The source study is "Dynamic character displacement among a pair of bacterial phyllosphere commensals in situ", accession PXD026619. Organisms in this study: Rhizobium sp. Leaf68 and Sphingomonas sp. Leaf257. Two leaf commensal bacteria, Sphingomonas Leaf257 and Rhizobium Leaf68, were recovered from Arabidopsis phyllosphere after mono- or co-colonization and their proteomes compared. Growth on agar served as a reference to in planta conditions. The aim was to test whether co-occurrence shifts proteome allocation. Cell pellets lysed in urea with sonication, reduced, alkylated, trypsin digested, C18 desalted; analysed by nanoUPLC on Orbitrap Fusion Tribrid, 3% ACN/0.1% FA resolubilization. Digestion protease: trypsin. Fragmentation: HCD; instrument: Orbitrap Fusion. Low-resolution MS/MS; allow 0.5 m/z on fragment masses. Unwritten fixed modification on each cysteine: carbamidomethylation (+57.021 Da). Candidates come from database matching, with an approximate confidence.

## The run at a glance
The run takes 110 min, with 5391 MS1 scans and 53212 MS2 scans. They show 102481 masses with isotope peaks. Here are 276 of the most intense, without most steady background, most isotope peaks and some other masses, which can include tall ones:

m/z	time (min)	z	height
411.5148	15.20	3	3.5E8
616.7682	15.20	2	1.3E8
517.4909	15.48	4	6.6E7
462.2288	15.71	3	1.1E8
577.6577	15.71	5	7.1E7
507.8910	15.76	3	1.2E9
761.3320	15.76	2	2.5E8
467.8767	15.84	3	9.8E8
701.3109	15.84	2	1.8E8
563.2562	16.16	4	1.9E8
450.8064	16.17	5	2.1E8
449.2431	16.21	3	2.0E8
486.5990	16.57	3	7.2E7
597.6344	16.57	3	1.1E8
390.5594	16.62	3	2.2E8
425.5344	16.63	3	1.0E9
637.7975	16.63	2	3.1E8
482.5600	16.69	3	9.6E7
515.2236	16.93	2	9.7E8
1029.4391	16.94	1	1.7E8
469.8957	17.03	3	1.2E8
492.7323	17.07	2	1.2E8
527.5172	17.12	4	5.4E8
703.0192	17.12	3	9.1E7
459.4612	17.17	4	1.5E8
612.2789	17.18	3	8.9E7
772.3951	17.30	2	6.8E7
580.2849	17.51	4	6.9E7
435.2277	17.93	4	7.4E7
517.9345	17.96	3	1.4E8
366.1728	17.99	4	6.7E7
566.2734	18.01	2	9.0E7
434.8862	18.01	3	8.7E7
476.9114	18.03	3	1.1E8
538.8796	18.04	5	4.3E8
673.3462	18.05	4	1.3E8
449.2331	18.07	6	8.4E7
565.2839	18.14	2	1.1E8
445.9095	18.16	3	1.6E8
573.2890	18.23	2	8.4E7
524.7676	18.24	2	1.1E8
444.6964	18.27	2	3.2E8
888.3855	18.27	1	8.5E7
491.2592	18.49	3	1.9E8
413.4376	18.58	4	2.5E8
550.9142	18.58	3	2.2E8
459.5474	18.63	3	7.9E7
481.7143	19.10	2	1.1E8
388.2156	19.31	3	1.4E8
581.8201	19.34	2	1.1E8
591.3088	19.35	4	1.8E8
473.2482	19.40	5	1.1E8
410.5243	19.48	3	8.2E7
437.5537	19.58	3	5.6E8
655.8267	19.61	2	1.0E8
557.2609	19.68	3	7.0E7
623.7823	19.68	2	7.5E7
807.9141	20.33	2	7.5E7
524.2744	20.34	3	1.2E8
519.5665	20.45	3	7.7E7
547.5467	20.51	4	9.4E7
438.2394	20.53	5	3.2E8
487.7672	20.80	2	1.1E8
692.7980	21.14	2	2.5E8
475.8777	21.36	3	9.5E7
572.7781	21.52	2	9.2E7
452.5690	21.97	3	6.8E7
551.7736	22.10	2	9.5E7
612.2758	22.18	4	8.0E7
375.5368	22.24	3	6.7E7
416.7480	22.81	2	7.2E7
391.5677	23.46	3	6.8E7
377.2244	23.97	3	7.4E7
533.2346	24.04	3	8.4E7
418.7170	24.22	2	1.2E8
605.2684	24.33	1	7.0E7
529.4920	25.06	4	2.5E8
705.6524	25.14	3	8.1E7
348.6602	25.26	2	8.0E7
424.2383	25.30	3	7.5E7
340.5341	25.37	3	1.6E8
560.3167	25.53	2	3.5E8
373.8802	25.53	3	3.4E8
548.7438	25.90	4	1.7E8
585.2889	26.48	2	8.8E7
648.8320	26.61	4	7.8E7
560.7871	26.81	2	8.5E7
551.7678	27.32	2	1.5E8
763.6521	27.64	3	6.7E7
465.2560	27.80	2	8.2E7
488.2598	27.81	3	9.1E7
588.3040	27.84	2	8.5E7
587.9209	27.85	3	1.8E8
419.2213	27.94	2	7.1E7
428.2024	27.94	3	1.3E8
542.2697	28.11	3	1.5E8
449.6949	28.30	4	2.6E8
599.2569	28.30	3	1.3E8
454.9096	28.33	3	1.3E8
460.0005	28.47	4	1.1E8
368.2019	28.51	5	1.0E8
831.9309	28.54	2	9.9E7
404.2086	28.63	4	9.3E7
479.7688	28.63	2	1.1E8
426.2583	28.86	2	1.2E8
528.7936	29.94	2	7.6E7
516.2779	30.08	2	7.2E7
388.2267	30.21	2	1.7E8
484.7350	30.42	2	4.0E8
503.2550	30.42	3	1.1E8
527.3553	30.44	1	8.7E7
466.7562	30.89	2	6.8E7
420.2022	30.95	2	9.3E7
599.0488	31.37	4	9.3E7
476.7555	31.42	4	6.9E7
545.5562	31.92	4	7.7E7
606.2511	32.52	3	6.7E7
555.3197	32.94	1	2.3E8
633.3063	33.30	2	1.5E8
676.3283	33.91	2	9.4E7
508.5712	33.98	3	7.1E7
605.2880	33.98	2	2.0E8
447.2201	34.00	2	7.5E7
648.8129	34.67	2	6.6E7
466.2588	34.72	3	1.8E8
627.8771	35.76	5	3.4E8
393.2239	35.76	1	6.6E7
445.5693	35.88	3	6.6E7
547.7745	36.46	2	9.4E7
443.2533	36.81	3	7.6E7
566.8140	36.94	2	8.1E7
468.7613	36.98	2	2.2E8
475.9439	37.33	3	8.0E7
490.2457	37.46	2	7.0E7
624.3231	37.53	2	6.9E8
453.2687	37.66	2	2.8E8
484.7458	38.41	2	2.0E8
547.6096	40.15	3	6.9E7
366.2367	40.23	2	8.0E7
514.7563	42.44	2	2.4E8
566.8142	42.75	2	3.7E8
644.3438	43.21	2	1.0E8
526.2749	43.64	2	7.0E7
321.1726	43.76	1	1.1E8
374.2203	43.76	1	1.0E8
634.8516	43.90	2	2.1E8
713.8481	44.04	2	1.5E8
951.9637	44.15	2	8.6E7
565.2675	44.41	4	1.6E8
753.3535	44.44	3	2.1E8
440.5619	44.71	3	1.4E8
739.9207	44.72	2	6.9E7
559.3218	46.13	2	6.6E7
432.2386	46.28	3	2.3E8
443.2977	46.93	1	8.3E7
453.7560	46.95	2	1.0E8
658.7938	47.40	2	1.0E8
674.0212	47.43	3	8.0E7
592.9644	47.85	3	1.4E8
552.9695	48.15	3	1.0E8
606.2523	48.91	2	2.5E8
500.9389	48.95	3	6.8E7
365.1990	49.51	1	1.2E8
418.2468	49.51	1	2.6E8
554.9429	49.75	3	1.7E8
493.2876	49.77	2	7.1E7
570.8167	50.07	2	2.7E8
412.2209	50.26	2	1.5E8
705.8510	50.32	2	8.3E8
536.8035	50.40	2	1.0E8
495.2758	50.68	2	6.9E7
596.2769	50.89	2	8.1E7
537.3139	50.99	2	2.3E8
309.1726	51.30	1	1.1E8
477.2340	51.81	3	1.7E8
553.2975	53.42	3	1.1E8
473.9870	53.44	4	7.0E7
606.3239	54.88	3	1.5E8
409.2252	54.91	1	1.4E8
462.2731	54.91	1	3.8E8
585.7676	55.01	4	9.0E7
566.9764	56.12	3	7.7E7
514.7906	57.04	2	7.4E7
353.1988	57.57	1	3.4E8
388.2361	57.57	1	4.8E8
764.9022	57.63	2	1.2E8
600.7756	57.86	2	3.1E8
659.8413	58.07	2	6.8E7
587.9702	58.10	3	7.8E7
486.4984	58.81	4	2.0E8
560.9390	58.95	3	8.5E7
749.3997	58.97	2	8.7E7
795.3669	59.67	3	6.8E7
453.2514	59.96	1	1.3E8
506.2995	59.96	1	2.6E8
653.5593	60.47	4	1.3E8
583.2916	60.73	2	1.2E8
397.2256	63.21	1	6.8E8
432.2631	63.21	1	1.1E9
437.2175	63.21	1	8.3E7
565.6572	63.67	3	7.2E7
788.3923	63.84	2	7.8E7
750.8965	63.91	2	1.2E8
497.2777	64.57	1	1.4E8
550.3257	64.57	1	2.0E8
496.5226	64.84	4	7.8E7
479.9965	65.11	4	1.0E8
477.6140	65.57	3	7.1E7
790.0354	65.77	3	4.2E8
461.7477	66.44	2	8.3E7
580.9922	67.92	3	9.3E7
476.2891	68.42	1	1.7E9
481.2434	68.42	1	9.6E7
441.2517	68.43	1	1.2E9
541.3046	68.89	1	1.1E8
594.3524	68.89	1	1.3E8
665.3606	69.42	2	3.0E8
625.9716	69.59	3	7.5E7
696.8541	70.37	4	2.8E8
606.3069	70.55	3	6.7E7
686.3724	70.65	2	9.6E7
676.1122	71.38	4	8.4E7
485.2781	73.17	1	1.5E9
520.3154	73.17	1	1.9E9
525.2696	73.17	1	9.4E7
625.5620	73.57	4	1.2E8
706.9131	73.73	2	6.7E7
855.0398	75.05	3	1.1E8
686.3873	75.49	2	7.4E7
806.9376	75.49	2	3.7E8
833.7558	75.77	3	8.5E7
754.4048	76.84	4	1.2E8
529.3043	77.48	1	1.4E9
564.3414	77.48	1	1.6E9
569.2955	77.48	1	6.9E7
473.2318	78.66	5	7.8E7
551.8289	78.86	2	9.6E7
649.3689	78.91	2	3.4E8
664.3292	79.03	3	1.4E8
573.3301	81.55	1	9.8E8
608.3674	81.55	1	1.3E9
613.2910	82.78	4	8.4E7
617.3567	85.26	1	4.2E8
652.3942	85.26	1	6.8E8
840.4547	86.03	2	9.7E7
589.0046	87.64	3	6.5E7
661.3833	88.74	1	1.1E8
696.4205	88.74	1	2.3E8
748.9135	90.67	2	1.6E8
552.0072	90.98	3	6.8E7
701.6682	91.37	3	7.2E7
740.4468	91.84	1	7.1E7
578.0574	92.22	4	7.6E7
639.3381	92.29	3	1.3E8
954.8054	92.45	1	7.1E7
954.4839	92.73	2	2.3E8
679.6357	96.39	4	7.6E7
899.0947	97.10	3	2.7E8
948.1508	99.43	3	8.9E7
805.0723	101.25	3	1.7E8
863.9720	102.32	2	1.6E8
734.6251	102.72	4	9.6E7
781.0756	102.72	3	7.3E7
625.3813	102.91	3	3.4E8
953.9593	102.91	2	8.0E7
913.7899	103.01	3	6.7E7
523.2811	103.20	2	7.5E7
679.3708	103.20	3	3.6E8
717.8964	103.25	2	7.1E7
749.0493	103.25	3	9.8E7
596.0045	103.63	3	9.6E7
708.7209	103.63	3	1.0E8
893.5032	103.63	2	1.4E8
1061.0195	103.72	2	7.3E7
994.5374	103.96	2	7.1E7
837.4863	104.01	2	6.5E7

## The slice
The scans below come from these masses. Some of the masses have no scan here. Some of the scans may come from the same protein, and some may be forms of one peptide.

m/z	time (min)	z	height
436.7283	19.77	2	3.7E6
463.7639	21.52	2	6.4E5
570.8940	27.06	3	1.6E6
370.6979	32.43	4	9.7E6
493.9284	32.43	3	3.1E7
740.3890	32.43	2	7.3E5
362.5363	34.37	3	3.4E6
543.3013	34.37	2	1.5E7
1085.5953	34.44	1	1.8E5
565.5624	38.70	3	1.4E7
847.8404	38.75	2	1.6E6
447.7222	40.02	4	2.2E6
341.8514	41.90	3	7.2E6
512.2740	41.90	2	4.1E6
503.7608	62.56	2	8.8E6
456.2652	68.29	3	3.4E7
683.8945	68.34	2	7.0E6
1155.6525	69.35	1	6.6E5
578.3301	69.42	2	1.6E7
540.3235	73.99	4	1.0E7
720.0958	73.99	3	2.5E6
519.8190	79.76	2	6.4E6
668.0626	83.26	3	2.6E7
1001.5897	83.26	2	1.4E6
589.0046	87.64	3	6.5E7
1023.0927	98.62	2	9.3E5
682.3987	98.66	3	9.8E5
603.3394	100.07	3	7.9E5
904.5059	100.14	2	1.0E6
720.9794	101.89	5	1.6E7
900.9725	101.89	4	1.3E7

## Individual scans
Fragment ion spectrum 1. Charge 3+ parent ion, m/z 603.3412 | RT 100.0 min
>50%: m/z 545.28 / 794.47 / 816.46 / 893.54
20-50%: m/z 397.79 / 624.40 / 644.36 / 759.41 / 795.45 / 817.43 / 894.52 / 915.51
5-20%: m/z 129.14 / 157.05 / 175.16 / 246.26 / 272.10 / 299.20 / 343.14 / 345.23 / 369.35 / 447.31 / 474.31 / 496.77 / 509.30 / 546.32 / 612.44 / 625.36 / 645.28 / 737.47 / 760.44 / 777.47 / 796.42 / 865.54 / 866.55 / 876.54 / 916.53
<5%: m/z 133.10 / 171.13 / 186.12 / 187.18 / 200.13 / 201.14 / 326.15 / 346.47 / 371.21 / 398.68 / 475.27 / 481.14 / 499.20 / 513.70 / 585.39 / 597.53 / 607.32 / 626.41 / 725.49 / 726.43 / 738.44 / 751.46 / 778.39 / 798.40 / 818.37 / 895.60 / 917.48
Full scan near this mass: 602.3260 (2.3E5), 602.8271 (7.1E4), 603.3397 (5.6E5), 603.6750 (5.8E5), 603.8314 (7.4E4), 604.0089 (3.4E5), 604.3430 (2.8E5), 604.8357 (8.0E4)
Matched peaks:
816.46,y8
794.47,b7
893.54,b8
545.28,y5
624.40,b5
795.45,b7 M+1
915.51,y9
894.52,b8 M+1
759.41,y7
644.36,y6
397.79,b7++
474.31,y4
865.54,a8
625.36,b5 M+1
916.53,y9 M+1
546.32,y5 M+1
345.23,y3
369.35,b6++
760.44,y7 M+1
175.16,y1
737.47,b6
645.28,y6 M+1
447.31,b8++
777.47,b7-NH3
299.20,b2
496.77,b9++
876.54,b8-NH3
246.26,y2
509.30,b4
200.13,b1
798.40,y8-H2O
475.27,y4 M+1
607.32,b5-NH3
778.39,b7-NH3 M+1
738.44,b6 M+1
Shortlist:
- (+43.01)-RVPLDLGVVGDVAEVAR - 85%

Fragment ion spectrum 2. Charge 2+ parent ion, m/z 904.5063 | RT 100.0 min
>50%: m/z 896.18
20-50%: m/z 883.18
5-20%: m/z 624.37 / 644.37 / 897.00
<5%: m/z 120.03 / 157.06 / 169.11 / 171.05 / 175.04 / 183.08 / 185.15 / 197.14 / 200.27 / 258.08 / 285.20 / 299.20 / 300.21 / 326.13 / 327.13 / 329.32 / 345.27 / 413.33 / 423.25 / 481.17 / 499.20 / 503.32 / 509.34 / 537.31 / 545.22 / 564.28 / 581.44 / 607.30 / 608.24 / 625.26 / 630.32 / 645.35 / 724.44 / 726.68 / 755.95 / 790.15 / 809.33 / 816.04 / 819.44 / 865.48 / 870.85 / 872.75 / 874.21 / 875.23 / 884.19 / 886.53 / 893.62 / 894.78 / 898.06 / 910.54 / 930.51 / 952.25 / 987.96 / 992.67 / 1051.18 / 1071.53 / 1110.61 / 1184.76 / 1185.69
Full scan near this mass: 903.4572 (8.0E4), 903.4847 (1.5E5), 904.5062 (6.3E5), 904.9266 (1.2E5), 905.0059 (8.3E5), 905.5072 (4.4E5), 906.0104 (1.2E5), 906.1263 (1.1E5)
The same neutral mass as scan 1, in a different charge state and at about the same time. Recurring here: scan 1's b2, b5, y1, y3 and y6.
Matched peaks:
624.37,b5
644.37,y6
1184.76,y12
607.30,b5-NH3
345.27,y3
625.26,b5 M+1
175.04,y1
157.06,y1-H2O
299.20,b2
1071.53,y11
645.35,y6 M+1
1185.69,y12 M+1
Shortlist:
- (+43.01)-RVPLDLGVVGDVAEVAR - 85%

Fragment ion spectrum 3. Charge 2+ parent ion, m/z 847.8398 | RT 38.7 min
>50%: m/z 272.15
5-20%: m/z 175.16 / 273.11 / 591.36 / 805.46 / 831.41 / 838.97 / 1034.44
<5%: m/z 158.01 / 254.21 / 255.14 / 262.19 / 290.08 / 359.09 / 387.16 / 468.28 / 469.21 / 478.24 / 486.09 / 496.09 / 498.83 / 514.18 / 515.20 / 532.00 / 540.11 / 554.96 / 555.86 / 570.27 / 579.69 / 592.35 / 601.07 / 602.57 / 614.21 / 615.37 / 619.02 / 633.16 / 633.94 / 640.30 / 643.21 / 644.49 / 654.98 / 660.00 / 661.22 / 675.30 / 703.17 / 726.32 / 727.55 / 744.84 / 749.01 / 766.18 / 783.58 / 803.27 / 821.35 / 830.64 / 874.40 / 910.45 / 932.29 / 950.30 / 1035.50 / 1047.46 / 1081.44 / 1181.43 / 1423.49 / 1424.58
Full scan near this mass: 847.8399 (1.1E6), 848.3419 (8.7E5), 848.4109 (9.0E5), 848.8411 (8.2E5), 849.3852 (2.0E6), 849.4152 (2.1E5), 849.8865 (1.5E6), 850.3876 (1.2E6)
Matched peaks:
272.15,y2
175.16,y1
838.97,parent-H2O++
1034.44,y8
591.36,y9++
514.18,b4
255.14,y2-NH3
660.00,y10++
262.19,a2
661.22,b5
496.09,b4-H2O
932.29,b7-H2O
643.21,b5-H2O
254.21,y2-H2O
614.21,y5
515.20,y4
633.16,a5
874.40,y7
950.30,b7
821.35,b6
1423.49,b11
1035.50,y8 M+1
387.16,y3
1424.58,b11 M+1
Shortlist:
- ECSHFCEMVQDPR - 99%

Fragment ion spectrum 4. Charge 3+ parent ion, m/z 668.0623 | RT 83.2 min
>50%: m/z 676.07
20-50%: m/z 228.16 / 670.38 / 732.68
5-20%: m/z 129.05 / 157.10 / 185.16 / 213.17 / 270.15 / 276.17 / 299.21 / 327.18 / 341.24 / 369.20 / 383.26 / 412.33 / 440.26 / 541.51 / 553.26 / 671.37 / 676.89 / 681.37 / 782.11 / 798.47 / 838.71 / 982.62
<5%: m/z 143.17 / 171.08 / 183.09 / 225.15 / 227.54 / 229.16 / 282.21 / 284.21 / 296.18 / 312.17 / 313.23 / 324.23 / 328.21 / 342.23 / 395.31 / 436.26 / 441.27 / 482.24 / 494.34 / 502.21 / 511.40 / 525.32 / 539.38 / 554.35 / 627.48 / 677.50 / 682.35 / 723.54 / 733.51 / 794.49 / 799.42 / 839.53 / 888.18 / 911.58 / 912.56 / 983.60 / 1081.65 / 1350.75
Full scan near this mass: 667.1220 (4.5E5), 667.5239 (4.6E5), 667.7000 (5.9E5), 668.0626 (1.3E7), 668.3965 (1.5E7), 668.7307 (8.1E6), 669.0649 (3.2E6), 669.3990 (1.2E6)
Matched peaks:
676.07,y13++
732.68,y14++
670.38,y6
228.16,b3
782.11,y15++
838.71,y16++
440.26,b5
327.18,b4
671.37,y6 M+1
276.17,y2
157.10,b2
299.21,a4
270.15,b6++
798.47,y7
129.05,a2
412.33,a5
982.62,y9
541.51,y10++
911.58,y8
539.38,b6
441.27,b5 M+1
502.21,y4
983.60,y9 M+1
912.56,y8 M+1
1081.65,y10
1350.75,y13
Shortlist:
- GVAVLVIPGDVALKPAPETR - 99%

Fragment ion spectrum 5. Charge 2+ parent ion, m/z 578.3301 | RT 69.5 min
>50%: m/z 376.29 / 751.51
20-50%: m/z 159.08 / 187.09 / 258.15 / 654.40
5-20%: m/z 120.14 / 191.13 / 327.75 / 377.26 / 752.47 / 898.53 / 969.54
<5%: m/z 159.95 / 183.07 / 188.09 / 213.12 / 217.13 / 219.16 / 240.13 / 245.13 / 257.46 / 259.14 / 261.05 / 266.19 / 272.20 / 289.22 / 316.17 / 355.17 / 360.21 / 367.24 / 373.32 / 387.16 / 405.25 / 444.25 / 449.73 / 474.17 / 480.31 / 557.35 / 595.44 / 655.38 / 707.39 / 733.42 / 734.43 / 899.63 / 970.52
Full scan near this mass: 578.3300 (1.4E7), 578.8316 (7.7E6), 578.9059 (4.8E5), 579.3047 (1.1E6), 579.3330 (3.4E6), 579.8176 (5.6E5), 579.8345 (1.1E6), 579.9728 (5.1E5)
Matched peaks:
751.51,y7
376.29,y7++
258.15,b3
187.09,b2
159.08,a2
654.40,y6
752.47,y7 M+1
327.75,y6++
969.54,y9
898.53,y8
120.14,F immonium
655.38,y6 M+1
444.25,y4
734.43,y7-NH3
557.35,y5
970.52,y9 M+1
733.42,y7-H2O
405.25,b4
272.20,y2
449.73,y8++
387.16,b4-H2O
240.13,b3-H2O
899.63,y8 M+1
Shortlist:
- SVAFPPLATPR - 99%

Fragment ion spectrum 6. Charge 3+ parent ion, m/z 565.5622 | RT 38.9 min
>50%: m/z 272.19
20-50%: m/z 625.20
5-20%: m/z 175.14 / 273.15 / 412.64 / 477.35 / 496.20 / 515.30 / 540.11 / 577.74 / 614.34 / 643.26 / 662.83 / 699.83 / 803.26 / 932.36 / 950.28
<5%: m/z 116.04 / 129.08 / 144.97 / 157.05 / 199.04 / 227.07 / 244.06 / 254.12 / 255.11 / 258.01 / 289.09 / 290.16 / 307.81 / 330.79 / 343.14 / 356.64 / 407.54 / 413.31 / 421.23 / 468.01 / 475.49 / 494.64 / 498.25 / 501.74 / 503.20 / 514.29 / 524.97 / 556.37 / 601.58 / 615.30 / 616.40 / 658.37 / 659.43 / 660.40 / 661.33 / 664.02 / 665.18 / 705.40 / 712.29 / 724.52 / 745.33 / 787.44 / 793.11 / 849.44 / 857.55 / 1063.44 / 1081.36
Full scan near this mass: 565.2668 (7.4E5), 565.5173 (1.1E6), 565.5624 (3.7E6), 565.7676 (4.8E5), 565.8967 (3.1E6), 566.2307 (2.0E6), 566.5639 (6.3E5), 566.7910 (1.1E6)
Same neutral mass as scan 3, in a different charge state and at about the same time. Shared peaks include scan 3's b4, b5, b7, y1, y2, y4 and y5.
Matched peaks:
272.19,y2
932.36,b7-H2O
515.30,y4
614.34,y5
175.14,y1
643.26,b5-H2O
803.26,b6-H2O
496.20,b4-H2O
950.28,b7
661.33,b5
712.29,b11++
255.11,y2-NH3
615.30,y5 M+1
745.33,y6
1081.36,b8
514.29,b4
498.25,y4-NH3
Shortlist:
- ECSHFCEMVQDPR - 99%

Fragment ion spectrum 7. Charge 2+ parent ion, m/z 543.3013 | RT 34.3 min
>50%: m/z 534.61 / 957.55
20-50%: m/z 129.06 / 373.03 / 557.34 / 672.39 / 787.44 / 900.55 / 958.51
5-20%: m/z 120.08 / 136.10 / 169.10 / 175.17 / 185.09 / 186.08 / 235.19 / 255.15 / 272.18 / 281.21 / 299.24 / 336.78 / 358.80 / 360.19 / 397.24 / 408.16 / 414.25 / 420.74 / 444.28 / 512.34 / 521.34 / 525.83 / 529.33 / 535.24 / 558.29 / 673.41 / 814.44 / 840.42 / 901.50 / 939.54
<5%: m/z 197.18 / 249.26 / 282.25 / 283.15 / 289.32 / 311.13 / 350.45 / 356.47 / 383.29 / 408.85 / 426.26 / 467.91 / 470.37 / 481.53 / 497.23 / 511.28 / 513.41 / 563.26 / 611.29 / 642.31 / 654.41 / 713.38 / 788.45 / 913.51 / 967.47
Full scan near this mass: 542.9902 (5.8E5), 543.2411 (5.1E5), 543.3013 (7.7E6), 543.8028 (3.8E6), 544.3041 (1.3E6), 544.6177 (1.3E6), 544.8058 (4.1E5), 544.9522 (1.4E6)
Matched peaks:
957.55,y9
534.61,parent-H2O++
557.34,y5
672.39,y6
787.44,y7
958.51,y9 M+1
900.55,y8
444.28,y4
414.25,b4
272.18,y2
529.33,b5
255.15,y2-NH3
512.34,b5-NH3
299.24,b3
175.17,y1
814.44,b8
558.29,y5 M+1
169.10,b2-NH3
336.78,y6++
673.41,y6 M+1
901.50,y8 M+1
939.54,y9-H2O
397.24,b4-NH3
281.21,b3-H2O
511.28,b5-H2O
788.45,y7 M+1
642.31,b6
713.38,b7
513.41,b5-NH3 M+1
654.41,y6-H2O
426.26,y4-H2O
Shortlist:
- KGLDDLATPR - 99%

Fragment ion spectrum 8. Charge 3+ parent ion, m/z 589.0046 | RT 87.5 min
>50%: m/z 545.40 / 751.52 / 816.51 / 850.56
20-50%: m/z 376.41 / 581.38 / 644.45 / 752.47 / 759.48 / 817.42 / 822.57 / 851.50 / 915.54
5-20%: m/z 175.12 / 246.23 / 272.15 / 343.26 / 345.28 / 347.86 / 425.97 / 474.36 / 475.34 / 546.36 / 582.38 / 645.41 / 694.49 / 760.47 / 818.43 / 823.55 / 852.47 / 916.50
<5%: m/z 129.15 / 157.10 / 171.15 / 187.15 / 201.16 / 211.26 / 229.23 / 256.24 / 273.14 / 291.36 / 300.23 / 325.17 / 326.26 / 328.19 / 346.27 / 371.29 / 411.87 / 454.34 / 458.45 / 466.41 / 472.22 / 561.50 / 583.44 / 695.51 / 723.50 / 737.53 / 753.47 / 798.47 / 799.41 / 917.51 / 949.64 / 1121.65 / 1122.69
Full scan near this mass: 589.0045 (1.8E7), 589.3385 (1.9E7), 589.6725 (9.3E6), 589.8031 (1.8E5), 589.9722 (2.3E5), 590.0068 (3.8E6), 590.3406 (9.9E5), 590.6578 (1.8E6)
Relative to scan 2, this peptide measures about 43.01 Da lighter. Shared peaks include that scan's y1, y3 and y6. Moved by the same mass: that scan's b2 to 256.24, b5 to 581.38.
Matched peaks:
816.51,y8
751.52,b7
850.56,b8
545.40,y5
752.47,b7 M+1
817.42,y8 M+1
581.38,b5
851.50,b8 M+1
915.54,y9
644.45,y6
759.48,y7
376.41,b7++
822.57,a8
474.36,y4
425.97,b8++
916.50,y9 M+1
345.28,y3
546.36,y5 M+1
582.38,b5 M+1
645.41,y6 M+1
347.86,b6++
175.12,y1
694.49,b6
246.23,y2
256.24,b2
157.10,y1-H2O
129.15,a1
949.64,b9
466.41,b4
1121.65,b11
695.51,b6 M+1
458.45,y9++
798.47,y8-H2O
229.23,y2-NH3
561.50,b11++
291.36,b5++
723.50,a7
1122.69,b11 M+1
Shortlist:
- RVPLDLGVVGDVAEVAR - 99%

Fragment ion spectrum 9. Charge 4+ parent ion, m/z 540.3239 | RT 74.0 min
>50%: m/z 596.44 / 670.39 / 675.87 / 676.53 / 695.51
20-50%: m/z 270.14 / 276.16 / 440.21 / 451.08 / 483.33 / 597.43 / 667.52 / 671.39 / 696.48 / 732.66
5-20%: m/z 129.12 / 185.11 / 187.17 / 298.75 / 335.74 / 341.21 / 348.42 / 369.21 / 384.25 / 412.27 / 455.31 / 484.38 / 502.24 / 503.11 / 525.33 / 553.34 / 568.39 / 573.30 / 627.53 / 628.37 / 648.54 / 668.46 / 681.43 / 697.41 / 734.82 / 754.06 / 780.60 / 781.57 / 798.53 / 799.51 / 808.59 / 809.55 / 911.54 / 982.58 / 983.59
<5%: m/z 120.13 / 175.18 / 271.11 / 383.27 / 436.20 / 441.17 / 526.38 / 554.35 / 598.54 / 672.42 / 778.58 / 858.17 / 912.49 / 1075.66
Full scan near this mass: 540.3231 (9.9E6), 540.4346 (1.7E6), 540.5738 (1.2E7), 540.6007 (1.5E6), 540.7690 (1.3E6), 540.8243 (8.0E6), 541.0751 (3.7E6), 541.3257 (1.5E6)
Against scan 4, this peptide measures about 156.10 Da heavier. Shared peaks include that scan's y2, y4, y6, y7, y8, y9, y13++ and y14++. Moved by the same mass, divided by the ion's charge: scan 4's b3 to 384.25 (b4 here), b4 to 483.33 (b5 here), b5 to 596.44 (b6 here), b6 to 695.51 (b7 here), b6++ to 348.42 (b7++ here).
Matched peaks:
675.87,y13++
695.51,b7
670.39,y6
596.44,b6
696.48,b7 M+1
483.33,b5
451.08,y13+++
671.39,y6 M+1
276.16,y2
597.43,b6 M+1
732.66,y14++
553.34,b17+++ or y16-H2O+++
798.53,y7
129.12,a1
808.59,b8
627.53,y12++
911.54,y8
298.75,b6++
502.24,y4
568.39,a6
982.58,y9
348.42,b7++
799.51,y7 M+1
780.60,a8
335.74,y6++
455.31,a5
384.25,b4
809.55,b8 M+1
573.30,y5
912.49,y8 M+1
175.18,y1
Shortlist:
- RGVAVLVIPGDVALKPAPETR - 99%

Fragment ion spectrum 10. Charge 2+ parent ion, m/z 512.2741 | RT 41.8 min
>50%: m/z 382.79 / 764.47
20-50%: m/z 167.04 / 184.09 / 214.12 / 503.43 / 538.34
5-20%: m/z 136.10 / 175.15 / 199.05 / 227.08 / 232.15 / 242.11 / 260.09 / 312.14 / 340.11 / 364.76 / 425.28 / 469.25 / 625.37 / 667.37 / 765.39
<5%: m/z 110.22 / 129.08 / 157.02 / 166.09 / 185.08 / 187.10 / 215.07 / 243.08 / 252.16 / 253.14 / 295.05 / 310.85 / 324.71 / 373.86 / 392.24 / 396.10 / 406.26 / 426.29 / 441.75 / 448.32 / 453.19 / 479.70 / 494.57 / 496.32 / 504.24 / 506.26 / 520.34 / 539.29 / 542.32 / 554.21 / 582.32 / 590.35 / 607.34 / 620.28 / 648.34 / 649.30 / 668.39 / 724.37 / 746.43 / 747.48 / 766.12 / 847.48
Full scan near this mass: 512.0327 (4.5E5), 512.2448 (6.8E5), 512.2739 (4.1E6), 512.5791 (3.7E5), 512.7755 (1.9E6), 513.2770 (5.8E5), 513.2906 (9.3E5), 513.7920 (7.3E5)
Matched peaks:
764.47,y6
382.79,y6++
503.43,parent-H2O++
538.34,y4
232.15,a2
425.28,y3
242.11,b2-H2O
175.15,y1
765.39,y6 M+1
312.14,y2
667.37,y5
260.09,b2
340.11,b3-NH3
469.25,b4-NH3
747.48,y6-NH3
426.29,y3 M+1
157.02,y1-H2O
539.29,y4 M+1
448.32,y7++
668.39,y5 M+1
520.34,y4-H2O
Shortlist:
- QMPELLHR - 99%

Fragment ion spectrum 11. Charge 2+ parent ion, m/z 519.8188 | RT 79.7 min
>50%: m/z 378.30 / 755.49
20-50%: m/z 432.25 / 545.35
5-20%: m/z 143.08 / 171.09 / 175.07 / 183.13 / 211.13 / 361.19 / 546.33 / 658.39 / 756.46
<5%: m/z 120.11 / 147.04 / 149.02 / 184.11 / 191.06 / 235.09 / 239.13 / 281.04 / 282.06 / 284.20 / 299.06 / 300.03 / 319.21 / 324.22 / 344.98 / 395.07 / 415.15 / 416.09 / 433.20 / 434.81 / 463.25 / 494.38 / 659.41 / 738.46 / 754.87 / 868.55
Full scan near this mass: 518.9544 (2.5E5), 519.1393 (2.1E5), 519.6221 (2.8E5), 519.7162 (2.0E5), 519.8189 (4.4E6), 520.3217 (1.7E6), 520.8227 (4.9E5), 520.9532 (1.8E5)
Matched peaks:
755.49,y7
378.30,y7++
545.35,y5
432.25,y4
756.46,y7 M+1
658.39,y6
171.09,b2
143.08,a2
361.19,y3
546.33,y5 M+1
175.07,y1
284.20,b3
434.81,y8++
415.15,y4-NH3
433.20,y4 M+1
659.41,y6 M+1
494.38,b5
Shortlist:
- GLLPLIAGER - 99%

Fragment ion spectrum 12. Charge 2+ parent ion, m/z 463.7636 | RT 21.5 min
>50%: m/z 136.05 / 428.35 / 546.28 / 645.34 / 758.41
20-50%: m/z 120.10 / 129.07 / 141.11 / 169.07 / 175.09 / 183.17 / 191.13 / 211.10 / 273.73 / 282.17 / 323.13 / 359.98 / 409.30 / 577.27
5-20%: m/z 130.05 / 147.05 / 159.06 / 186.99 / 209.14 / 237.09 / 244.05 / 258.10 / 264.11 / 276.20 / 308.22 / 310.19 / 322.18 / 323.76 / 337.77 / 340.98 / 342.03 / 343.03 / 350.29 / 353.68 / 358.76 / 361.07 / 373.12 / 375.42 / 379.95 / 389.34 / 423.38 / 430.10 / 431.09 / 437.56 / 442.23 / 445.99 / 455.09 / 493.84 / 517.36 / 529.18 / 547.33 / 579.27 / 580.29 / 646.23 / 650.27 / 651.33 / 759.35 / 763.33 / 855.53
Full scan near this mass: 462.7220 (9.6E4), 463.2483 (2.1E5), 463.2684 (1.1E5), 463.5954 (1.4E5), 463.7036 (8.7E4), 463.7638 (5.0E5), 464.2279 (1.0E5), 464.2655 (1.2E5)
Matched peaks:
645.34,y5
546.28,y4
428.35,y7++
758.41,y6
136.05,Y immonium
169.07,b2
141.11,a2
273.73,y4++
409.30,y3
175.09,y1
323.13,y5++
282.17,b3
547.33,y4 M+1
646.23,y5 M+1
379.95,y6++
264.11,b3-H2O
759.35,y6 M+1
855.53,y7
Shortlist:
- APIVHAYR - 99%

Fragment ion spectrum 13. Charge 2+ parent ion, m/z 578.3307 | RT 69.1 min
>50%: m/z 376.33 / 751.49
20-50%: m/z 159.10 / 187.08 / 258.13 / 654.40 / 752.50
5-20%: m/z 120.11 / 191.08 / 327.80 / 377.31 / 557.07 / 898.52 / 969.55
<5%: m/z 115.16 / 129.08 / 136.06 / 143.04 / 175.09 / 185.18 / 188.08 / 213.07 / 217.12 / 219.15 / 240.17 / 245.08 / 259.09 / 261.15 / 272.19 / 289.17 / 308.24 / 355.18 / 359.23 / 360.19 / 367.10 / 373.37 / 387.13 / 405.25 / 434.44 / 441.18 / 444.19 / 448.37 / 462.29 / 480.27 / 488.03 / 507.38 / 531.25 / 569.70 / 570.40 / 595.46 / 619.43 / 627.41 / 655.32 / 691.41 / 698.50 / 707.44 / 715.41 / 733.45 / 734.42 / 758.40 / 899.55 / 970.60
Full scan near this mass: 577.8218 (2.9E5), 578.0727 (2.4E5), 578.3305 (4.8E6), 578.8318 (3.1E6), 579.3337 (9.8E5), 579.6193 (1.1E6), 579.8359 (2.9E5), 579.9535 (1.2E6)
The same precursor as scan 5 and at about the same time. Shared peaks include that scan's y2, y4, y6, y6++, y7, y7++, y8 and y9.
Matched peaks:
751.49,y7
376.33,y7++
258.13,b3
187.08,b2
654.40,y6
159.10,a2
752.50,y7 M+1
327.80,y6++
969.55,y9
898.52,y8
120.11,F immonium
655.32,y6 M+1
734.42,y7-NH3
444.19,y4
970.60,y9 M+1
405.25,b4
733.45,y7-H2O
175.09,y1
272.19,y2
899.55,y8 M+1
Shortlist:
- SVAFPPLATPR - 99%

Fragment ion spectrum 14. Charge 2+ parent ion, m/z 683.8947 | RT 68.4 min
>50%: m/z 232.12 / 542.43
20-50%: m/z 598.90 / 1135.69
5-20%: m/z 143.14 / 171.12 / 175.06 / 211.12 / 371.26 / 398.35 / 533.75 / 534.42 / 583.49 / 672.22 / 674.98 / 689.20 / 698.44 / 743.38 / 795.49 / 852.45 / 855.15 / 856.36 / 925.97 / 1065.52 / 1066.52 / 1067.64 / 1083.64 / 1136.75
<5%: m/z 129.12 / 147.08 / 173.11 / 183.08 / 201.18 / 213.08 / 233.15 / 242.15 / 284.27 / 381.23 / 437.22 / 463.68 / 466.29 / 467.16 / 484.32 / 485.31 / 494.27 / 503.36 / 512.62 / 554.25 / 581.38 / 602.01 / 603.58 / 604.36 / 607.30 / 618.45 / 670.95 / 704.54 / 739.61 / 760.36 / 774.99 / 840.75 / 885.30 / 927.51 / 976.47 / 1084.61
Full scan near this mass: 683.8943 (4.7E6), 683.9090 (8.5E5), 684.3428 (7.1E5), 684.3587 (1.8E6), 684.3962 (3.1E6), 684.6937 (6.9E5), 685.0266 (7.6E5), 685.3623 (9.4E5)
Against scan 11, the neutral mass is about 328.15 Da heavier. The peaks in common include that scan's b2, b3, b5 and y1. Moved by the same mass, divided by the ion's charge: scan 11's y4 to 760.36 (y7 here), y7 to 1083.64 (y10 here), y7++ to 542.43 (y10++ here), y8++ to 598.90 (y11++ here).
Matched peaks:
542.43,y10++
232.12,y2
598.90,y11++
1135.69,b11
533.75,y10-H2O++ or y10-NH3++
1136.75,b11 M+1
1083.64,y10
1066.52,y10-NH3
672.22,y6-NH3
743.38,y7-NH3
674.98,parent-H2O++
171.12,b2
1065.52,y10-H2O
175.06,y1
143.14,a2
1067.64,y10-NH3 M+1
437.22,y8++
284.27,b3
503.36,y4
494.27,b5
760.36,y7
466.29,a5
381.23,b4
1084.61,y10 M+1
Shortlist:
- GLLPLIAGERDGR - 99%

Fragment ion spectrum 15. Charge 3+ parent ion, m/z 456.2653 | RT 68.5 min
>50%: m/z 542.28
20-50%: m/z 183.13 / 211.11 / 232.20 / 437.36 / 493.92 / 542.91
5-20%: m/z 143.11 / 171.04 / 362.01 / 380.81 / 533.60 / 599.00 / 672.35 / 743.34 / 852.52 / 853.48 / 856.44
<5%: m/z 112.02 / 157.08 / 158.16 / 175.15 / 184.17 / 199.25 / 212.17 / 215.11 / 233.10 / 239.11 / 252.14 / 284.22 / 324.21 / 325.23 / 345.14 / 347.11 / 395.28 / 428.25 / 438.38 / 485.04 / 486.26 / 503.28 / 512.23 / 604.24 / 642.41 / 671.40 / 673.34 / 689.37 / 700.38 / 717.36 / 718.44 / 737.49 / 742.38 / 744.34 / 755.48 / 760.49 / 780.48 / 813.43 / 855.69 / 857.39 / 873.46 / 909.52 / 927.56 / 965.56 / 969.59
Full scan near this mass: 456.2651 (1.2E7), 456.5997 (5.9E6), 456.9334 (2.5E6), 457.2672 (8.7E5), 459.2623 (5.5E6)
Same neutral mass as scan 14, in a different charge state and at about the same time. The peaks in common include that scan's b2, b3, y2, y10++ and y11++.
Matched peaks:
542.28,y10++
232.20,y2
437.36,y8++ or y12+++
493.92,y9++
362.01,y10+++
171.04,b2
599.00,y11++
380.81,y7++ or b4
533.60,y10-NH3++ or y10-H2O++
345.14,y6++
347.11,y3
284.22,b3
252.14,y4++
Shortlist:
- GLLPLIAGERDGR - 99%

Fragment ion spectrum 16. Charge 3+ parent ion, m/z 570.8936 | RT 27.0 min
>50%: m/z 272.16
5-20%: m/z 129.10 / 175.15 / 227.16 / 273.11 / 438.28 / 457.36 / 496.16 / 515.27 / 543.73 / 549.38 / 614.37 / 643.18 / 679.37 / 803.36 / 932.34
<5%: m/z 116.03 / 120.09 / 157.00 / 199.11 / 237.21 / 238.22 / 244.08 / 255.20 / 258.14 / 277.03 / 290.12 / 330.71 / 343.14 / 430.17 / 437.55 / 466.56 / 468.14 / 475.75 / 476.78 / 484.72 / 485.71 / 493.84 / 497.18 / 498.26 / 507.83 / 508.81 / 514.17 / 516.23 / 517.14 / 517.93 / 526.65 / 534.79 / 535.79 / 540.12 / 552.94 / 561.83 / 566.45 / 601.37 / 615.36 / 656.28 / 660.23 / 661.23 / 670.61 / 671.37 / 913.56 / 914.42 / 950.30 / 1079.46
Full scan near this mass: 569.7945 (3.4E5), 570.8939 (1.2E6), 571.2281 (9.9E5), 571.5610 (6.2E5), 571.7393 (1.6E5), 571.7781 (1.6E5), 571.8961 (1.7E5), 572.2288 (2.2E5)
Against scan 3, the neutral mass is about 15.99 Da heavier. Recurring here: scan 3's b4, b7, y1, y2, y4 and y5.
Matched peaks:
272.16,y2
175.15,y1
515.27,y4
932.34,b7-H2O
549.38,b8++
496.16,b4-H2O
614.37,y5
950.30,b7
475.75,b7++
120.09,F immonium
290.12,b2
514.17,b4
516.23,y4 M+1
Shortlist:
- ECSHFCEM(+15.99)VQDPR - 99%

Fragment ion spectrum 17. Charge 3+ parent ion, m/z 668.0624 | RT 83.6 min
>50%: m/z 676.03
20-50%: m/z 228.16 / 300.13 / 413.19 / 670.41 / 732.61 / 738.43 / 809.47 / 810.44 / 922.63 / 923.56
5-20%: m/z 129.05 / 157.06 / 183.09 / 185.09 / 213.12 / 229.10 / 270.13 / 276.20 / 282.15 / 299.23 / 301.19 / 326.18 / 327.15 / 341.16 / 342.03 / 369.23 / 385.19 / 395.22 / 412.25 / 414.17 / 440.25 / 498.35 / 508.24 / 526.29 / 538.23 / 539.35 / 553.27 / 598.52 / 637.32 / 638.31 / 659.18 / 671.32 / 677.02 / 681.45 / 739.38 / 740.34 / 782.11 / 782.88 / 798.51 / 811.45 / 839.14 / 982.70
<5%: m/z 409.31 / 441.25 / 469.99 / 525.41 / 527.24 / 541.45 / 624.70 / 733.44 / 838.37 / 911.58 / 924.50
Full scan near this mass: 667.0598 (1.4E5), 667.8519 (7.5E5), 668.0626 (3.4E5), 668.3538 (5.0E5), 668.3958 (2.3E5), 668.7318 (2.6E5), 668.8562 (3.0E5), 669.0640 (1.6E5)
Same precursor as scan 4 and at about the same time. Shared peaks include scan 4's y6, y7, y8, y9, y10++, y13++, y14++ and y15++.
Matched peaks:
676.03,y13++
732.61,y14++
670.41,y6
228.16,b3
157.06,b2
782.11,y15++
440.25,b5
129.05,a2
276.20,y2
299.23,a4
671.32,y6 M+1
412.25,a5
798.51,y7
982.70,y9
441.25,b5 M+1
911.58,y8
541.45,y10++
Shortlist:
- GVAVLVIPGDVALKPAPETR - 99%

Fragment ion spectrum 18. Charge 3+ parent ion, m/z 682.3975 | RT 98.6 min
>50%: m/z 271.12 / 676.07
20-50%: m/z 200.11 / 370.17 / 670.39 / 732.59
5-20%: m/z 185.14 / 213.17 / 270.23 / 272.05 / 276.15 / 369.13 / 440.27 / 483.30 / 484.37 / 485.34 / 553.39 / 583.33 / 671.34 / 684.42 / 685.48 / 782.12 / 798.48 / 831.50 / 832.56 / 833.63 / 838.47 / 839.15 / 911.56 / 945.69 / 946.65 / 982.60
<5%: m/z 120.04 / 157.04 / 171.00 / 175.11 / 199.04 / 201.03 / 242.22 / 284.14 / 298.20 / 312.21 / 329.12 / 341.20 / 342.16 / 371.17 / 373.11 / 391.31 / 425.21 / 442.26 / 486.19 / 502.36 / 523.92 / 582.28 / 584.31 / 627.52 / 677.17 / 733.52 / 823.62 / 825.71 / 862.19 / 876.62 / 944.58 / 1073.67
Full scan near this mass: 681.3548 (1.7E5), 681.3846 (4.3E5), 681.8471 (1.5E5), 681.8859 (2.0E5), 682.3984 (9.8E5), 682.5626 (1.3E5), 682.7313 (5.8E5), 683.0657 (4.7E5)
Relative to scan 17, the neutral mass is about 43.01 Da heavier. Shared peaks include that scan's y2, y6, y7, y8, y9, y13++, y14++ and y15++. Shifted by that mass: scan 17's b2 to 200.11, b3 to 271.12, b5 to 483.30.
Matched peaks:
676.07,y13++
271.12,b3
370.17,b4
670.39,y6
732.59,y14++
200.11,b2
483.30,b5
782.12,y15++
838.47,y16++
831.50,b9-H2O
798.48,y7
911.56,y8
276.15,y2
671.34,y6 M+1
982.60,y9
371.17,b4 M+1
627.52,y12++
582.28,b6
502.36,y4
175.11,y1
Shortlist:
- (+43.01)-GVAVLVIPGDVALKPAPETR - 90%

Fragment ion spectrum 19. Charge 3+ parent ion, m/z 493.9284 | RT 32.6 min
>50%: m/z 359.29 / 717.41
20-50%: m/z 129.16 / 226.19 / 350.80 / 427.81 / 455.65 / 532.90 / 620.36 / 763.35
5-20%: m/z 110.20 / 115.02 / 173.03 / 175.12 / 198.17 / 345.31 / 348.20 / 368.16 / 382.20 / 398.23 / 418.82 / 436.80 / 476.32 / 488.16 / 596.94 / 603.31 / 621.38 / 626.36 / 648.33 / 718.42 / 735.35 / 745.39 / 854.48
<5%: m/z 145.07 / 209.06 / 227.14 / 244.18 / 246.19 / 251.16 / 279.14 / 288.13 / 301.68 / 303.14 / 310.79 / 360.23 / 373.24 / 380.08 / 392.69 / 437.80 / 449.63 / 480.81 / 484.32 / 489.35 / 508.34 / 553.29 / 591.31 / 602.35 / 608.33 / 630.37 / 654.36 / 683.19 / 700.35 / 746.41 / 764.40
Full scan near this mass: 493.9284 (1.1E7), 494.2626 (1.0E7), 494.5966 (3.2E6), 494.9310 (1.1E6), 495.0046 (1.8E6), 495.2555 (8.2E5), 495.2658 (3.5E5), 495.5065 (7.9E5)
Matched peaks:
359.29,y6++
717.41,y6
532.90,y9++
620.36,y5
455.65,y12+++
763.35,b7
427.81,y7++
718.42,y6 M+1
596.94,y10++
345.31,y3
175.12,y1
626.36,b6
603.31,y5-NH3
488.16,parent-H2O+++
745.39,b7-H2O
854.48,y7
110.20,H immonium
621.38,y5 M+1
382.20,b7++
173.03,b2
764.40,b7 M+1
746.41,b7-H2O M+1
145.07,a2
654.36,y11++
246.19,y2
608.33,b6-H2O
484.32,y8++
288.13,b3
602.35,y5-H2O
Shortlist:
- DGDKPLHPQFVAR - 99%

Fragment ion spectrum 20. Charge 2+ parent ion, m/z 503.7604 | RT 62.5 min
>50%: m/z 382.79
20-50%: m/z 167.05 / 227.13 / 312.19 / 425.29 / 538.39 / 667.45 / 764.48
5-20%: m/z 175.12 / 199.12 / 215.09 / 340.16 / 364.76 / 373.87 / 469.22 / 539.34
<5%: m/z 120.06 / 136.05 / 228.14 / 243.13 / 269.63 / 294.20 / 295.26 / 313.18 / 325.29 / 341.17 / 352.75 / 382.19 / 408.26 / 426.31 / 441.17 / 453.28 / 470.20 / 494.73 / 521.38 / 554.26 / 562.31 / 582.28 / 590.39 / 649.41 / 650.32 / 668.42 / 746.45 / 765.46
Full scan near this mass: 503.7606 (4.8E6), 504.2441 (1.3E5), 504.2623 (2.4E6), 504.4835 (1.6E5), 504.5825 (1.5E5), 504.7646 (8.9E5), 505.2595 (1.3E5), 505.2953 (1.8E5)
Compared with scan 10, this peptide measures about 17.03 Da lighter. Recurring here: scan 10's y1, y3, y4, y5, y6 and y6++. Shifted by that mass: that scan's b2 to 243.13.
Matched peaks:
382.79,y6++
538.39,y4
425.29,y3
667.45,y5
312.19,y2 or a3
764.48,y6
175.12,y1
340.16,b3
469.22,b4
215.09,a2
539.34,y4 M+1
373.87,y6-H2O++
582.28,b5
668.42,y5 M+1
765.46,y6 M+1
649.41,y5-H2O
294.20,y2-H2O
243.13,b2
426.31,y3 M+1
325.29,y5-H2O++
554.26,a5
470.20,b4 M+1
Shortlist:
- (-17.03)-QMPELLHR - 99%

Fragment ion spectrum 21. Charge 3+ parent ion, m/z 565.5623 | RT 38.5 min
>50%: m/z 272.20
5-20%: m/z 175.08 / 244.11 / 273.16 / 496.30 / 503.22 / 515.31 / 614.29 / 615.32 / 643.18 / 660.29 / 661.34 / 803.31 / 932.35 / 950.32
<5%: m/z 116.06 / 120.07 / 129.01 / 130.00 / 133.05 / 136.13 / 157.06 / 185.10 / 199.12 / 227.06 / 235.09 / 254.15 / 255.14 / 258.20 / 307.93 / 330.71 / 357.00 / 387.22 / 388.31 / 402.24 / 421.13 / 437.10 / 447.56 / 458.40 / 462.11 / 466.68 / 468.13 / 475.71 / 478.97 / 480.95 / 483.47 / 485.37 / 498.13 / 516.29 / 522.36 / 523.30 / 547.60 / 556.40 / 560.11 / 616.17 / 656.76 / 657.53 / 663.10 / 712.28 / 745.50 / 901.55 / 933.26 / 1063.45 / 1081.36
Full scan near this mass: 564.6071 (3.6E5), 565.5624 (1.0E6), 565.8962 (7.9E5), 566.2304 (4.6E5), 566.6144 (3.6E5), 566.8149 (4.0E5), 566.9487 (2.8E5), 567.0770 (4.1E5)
The same neutral mass as scan 3, at another charge and at about the same time. The peaks in common include that scan's b7, y1, y2, y3, y4 and y5.
Matched peaks:
272.20,y2
515.31,y4
614.29,y5
175.08,y1
932.35,b7-H2O
950.32,b7
615.32,y5 M+1
120.07,F immonium
745.50,y6
516.29,y4 M+1
712.28,b11++
1081.36,b8
475.71,b7++
933.26,b7-H2O M+1
387.22,y3
Shortlist:
- ECSHFCEMVQDPR - 99%

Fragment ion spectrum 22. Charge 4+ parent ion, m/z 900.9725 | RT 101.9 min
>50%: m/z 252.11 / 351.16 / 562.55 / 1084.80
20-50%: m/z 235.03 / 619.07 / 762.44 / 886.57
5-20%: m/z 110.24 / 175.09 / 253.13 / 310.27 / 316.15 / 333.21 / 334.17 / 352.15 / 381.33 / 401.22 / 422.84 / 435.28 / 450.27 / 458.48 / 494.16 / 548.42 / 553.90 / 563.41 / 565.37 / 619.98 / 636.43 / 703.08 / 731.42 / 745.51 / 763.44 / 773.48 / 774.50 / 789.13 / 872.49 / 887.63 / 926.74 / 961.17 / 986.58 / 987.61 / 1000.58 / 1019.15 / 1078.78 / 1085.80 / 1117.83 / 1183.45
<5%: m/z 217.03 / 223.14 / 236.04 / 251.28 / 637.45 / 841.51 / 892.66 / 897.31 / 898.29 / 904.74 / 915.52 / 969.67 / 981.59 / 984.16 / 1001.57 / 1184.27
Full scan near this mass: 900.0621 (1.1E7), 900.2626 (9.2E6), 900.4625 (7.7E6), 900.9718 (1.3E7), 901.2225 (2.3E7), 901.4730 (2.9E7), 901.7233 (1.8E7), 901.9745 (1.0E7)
Matched peaks:
351.16,b3
252.11,b2
562.55,b11++
235.03,b2-NH3
762.44,y6
619.07,b12++
986.58,b10
334.17,b3-NH3
352.15,b3 M+1
763.44,y6 M+1
333.21,b3-H2O or y5++
110.24,H immonium
926.74,y15++
987.61,b10 M+1
458.48,b9++
565.37,y9++
422.84,b8++
731.42,b7
435.28,y3
450.27,y7++
175.09,y1
1000.58,y8
703.08,y11++
841.51,y13++
915.52,b9
Shortlist:
- NHVPVLAIAAHIPSSEIGLNYFQETHPTELFR - 99%

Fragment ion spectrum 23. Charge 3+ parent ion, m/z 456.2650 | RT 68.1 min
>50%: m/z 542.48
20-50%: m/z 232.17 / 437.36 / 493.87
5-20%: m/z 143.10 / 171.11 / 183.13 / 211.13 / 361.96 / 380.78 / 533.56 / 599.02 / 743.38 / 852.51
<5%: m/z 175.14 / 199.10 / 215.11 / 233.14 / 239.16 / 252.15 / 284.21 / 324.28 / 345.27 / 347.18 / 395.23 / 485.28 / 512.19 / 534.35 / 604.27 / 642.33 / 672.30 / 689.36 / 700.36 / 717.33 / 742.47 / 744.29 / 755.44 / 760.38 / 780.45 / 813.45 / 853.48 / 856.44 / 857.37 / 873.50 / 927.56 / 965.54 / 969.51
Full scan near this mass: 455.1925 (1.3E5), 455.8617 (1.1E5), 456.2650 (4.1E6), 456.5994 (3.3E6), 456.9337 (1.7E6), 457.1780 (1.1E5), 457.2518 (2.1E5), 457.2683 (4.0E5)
Same precursor as scan 15 and at about the same time. Shared peaks include scan 15's b2, y2, y6++, y9++, y10++, y10+++ and y11++.
Matched peaks:
542.48,y10++
232.17,y2
437.36,y8++
493.87,y9++
361.96,y10+++
143.10,a2
599.02,y11++
380.78,y7++
743.38,y7-NH3
171.11,b2
856.44,y8-NH3
672.30,y6-NH3
760.38,y7
345.27,y6++
873.50,y8
689.36,y6
857.37,y8-NH3 M+1
744.29,y7-NH3 M+1
Shortlist:
- GLLPLIAGERDGR - 99%

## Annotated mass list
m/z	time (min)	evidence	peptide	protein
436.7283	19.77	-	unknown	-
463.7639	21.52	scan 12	APIVHAYR	poxB
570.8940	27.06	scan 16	ECSHFCEM(+15.99)VQDPR	poxB
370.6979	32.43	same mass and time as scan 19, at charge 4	DGDKPLHPQFVAR	poxB
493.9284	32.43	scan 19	DGDKPLHPQFVAR	poxB
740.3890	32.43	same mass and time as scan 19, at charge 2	DGDKPLHPQFVAR	poxB
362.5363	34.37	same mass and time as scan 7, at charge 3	KGLDDLATPR	poxB
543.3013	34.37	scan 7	KGLDDLATPR	poxB
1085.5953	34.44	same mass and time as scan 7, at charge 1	KGLDDLATPR	poxB
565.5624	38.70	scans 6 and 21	ECSHFCEMVQDPR	poxB
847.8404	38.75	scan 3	ECSHFCEMVQDPR	poxB
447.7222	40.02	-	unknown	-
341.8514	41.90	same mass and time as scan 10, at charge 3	QMPELLHR	poxB
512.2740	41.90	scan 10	QMPELLHR	poxB
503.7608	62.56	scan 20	(-17.03)-QMPELLHR	poxB
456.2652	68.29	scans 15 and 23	GLLPLIAGERDGR	poxB
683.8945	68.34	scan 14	GLLPLIAGERDGR	poxB
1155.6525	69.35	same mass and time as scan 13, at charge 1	SVAFPPLATPR	poxB
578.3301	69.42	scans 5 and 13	SVAFPPLATPR	poxB
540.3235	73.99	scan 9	RGVAVLVIPGDVALKPAPETR	poxB
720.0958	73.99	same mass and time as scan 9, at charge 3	RGVAVLVIPGDVALKPAPETR	poxB
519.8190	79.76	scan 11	GLLPLIAGER	poxB
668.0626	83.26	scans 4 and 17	GVAVLVIPGDVALKPAPETR	poxB
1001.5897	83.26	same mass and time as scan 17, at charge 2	GVAVLVIPGDVALKPAPETR	poxB
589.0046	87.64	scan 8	RVPLDLGVVGDVAEVAR	poxB
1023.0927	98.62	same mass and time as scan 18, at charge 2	(+43.01)-GVAVLVIPGDVALKPAPETR	poxB
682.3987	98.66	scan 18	(+43.01)-GVAVLVIPGDVALKPAPETR	poxB
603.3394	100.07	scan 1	(+43.01)-RVPLDLGVVGDVAEVAR	poxB
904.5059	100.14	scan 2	(+43.01)-RVPLDLGVVGDVAEVAR	poxB
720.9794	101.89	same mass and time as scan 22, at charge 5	NHVPVLAIAAHIPSSEIGLNYFQETHPTELFR	poxB
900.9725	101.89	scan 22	NHVPVLAIAAHIPSSEIGLNYFQETHPTELFR	poxB

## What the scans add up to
- Scans 1, 2, 3, 4, 5, 6, 7, 8, 9, 10, 11, 12, 13, 14, 15, 16, 17, 18, 19, 20, 21, 22 and 23: 12 peptides of Pyruvate dehydrogenase [ubiquinone] (poxB, A0ABU5LSY9, Sphingomonas sanguinis). These scans cover residues 91-143, 152-183, 228-235, 301-330 and 344-366 of its 574 residues.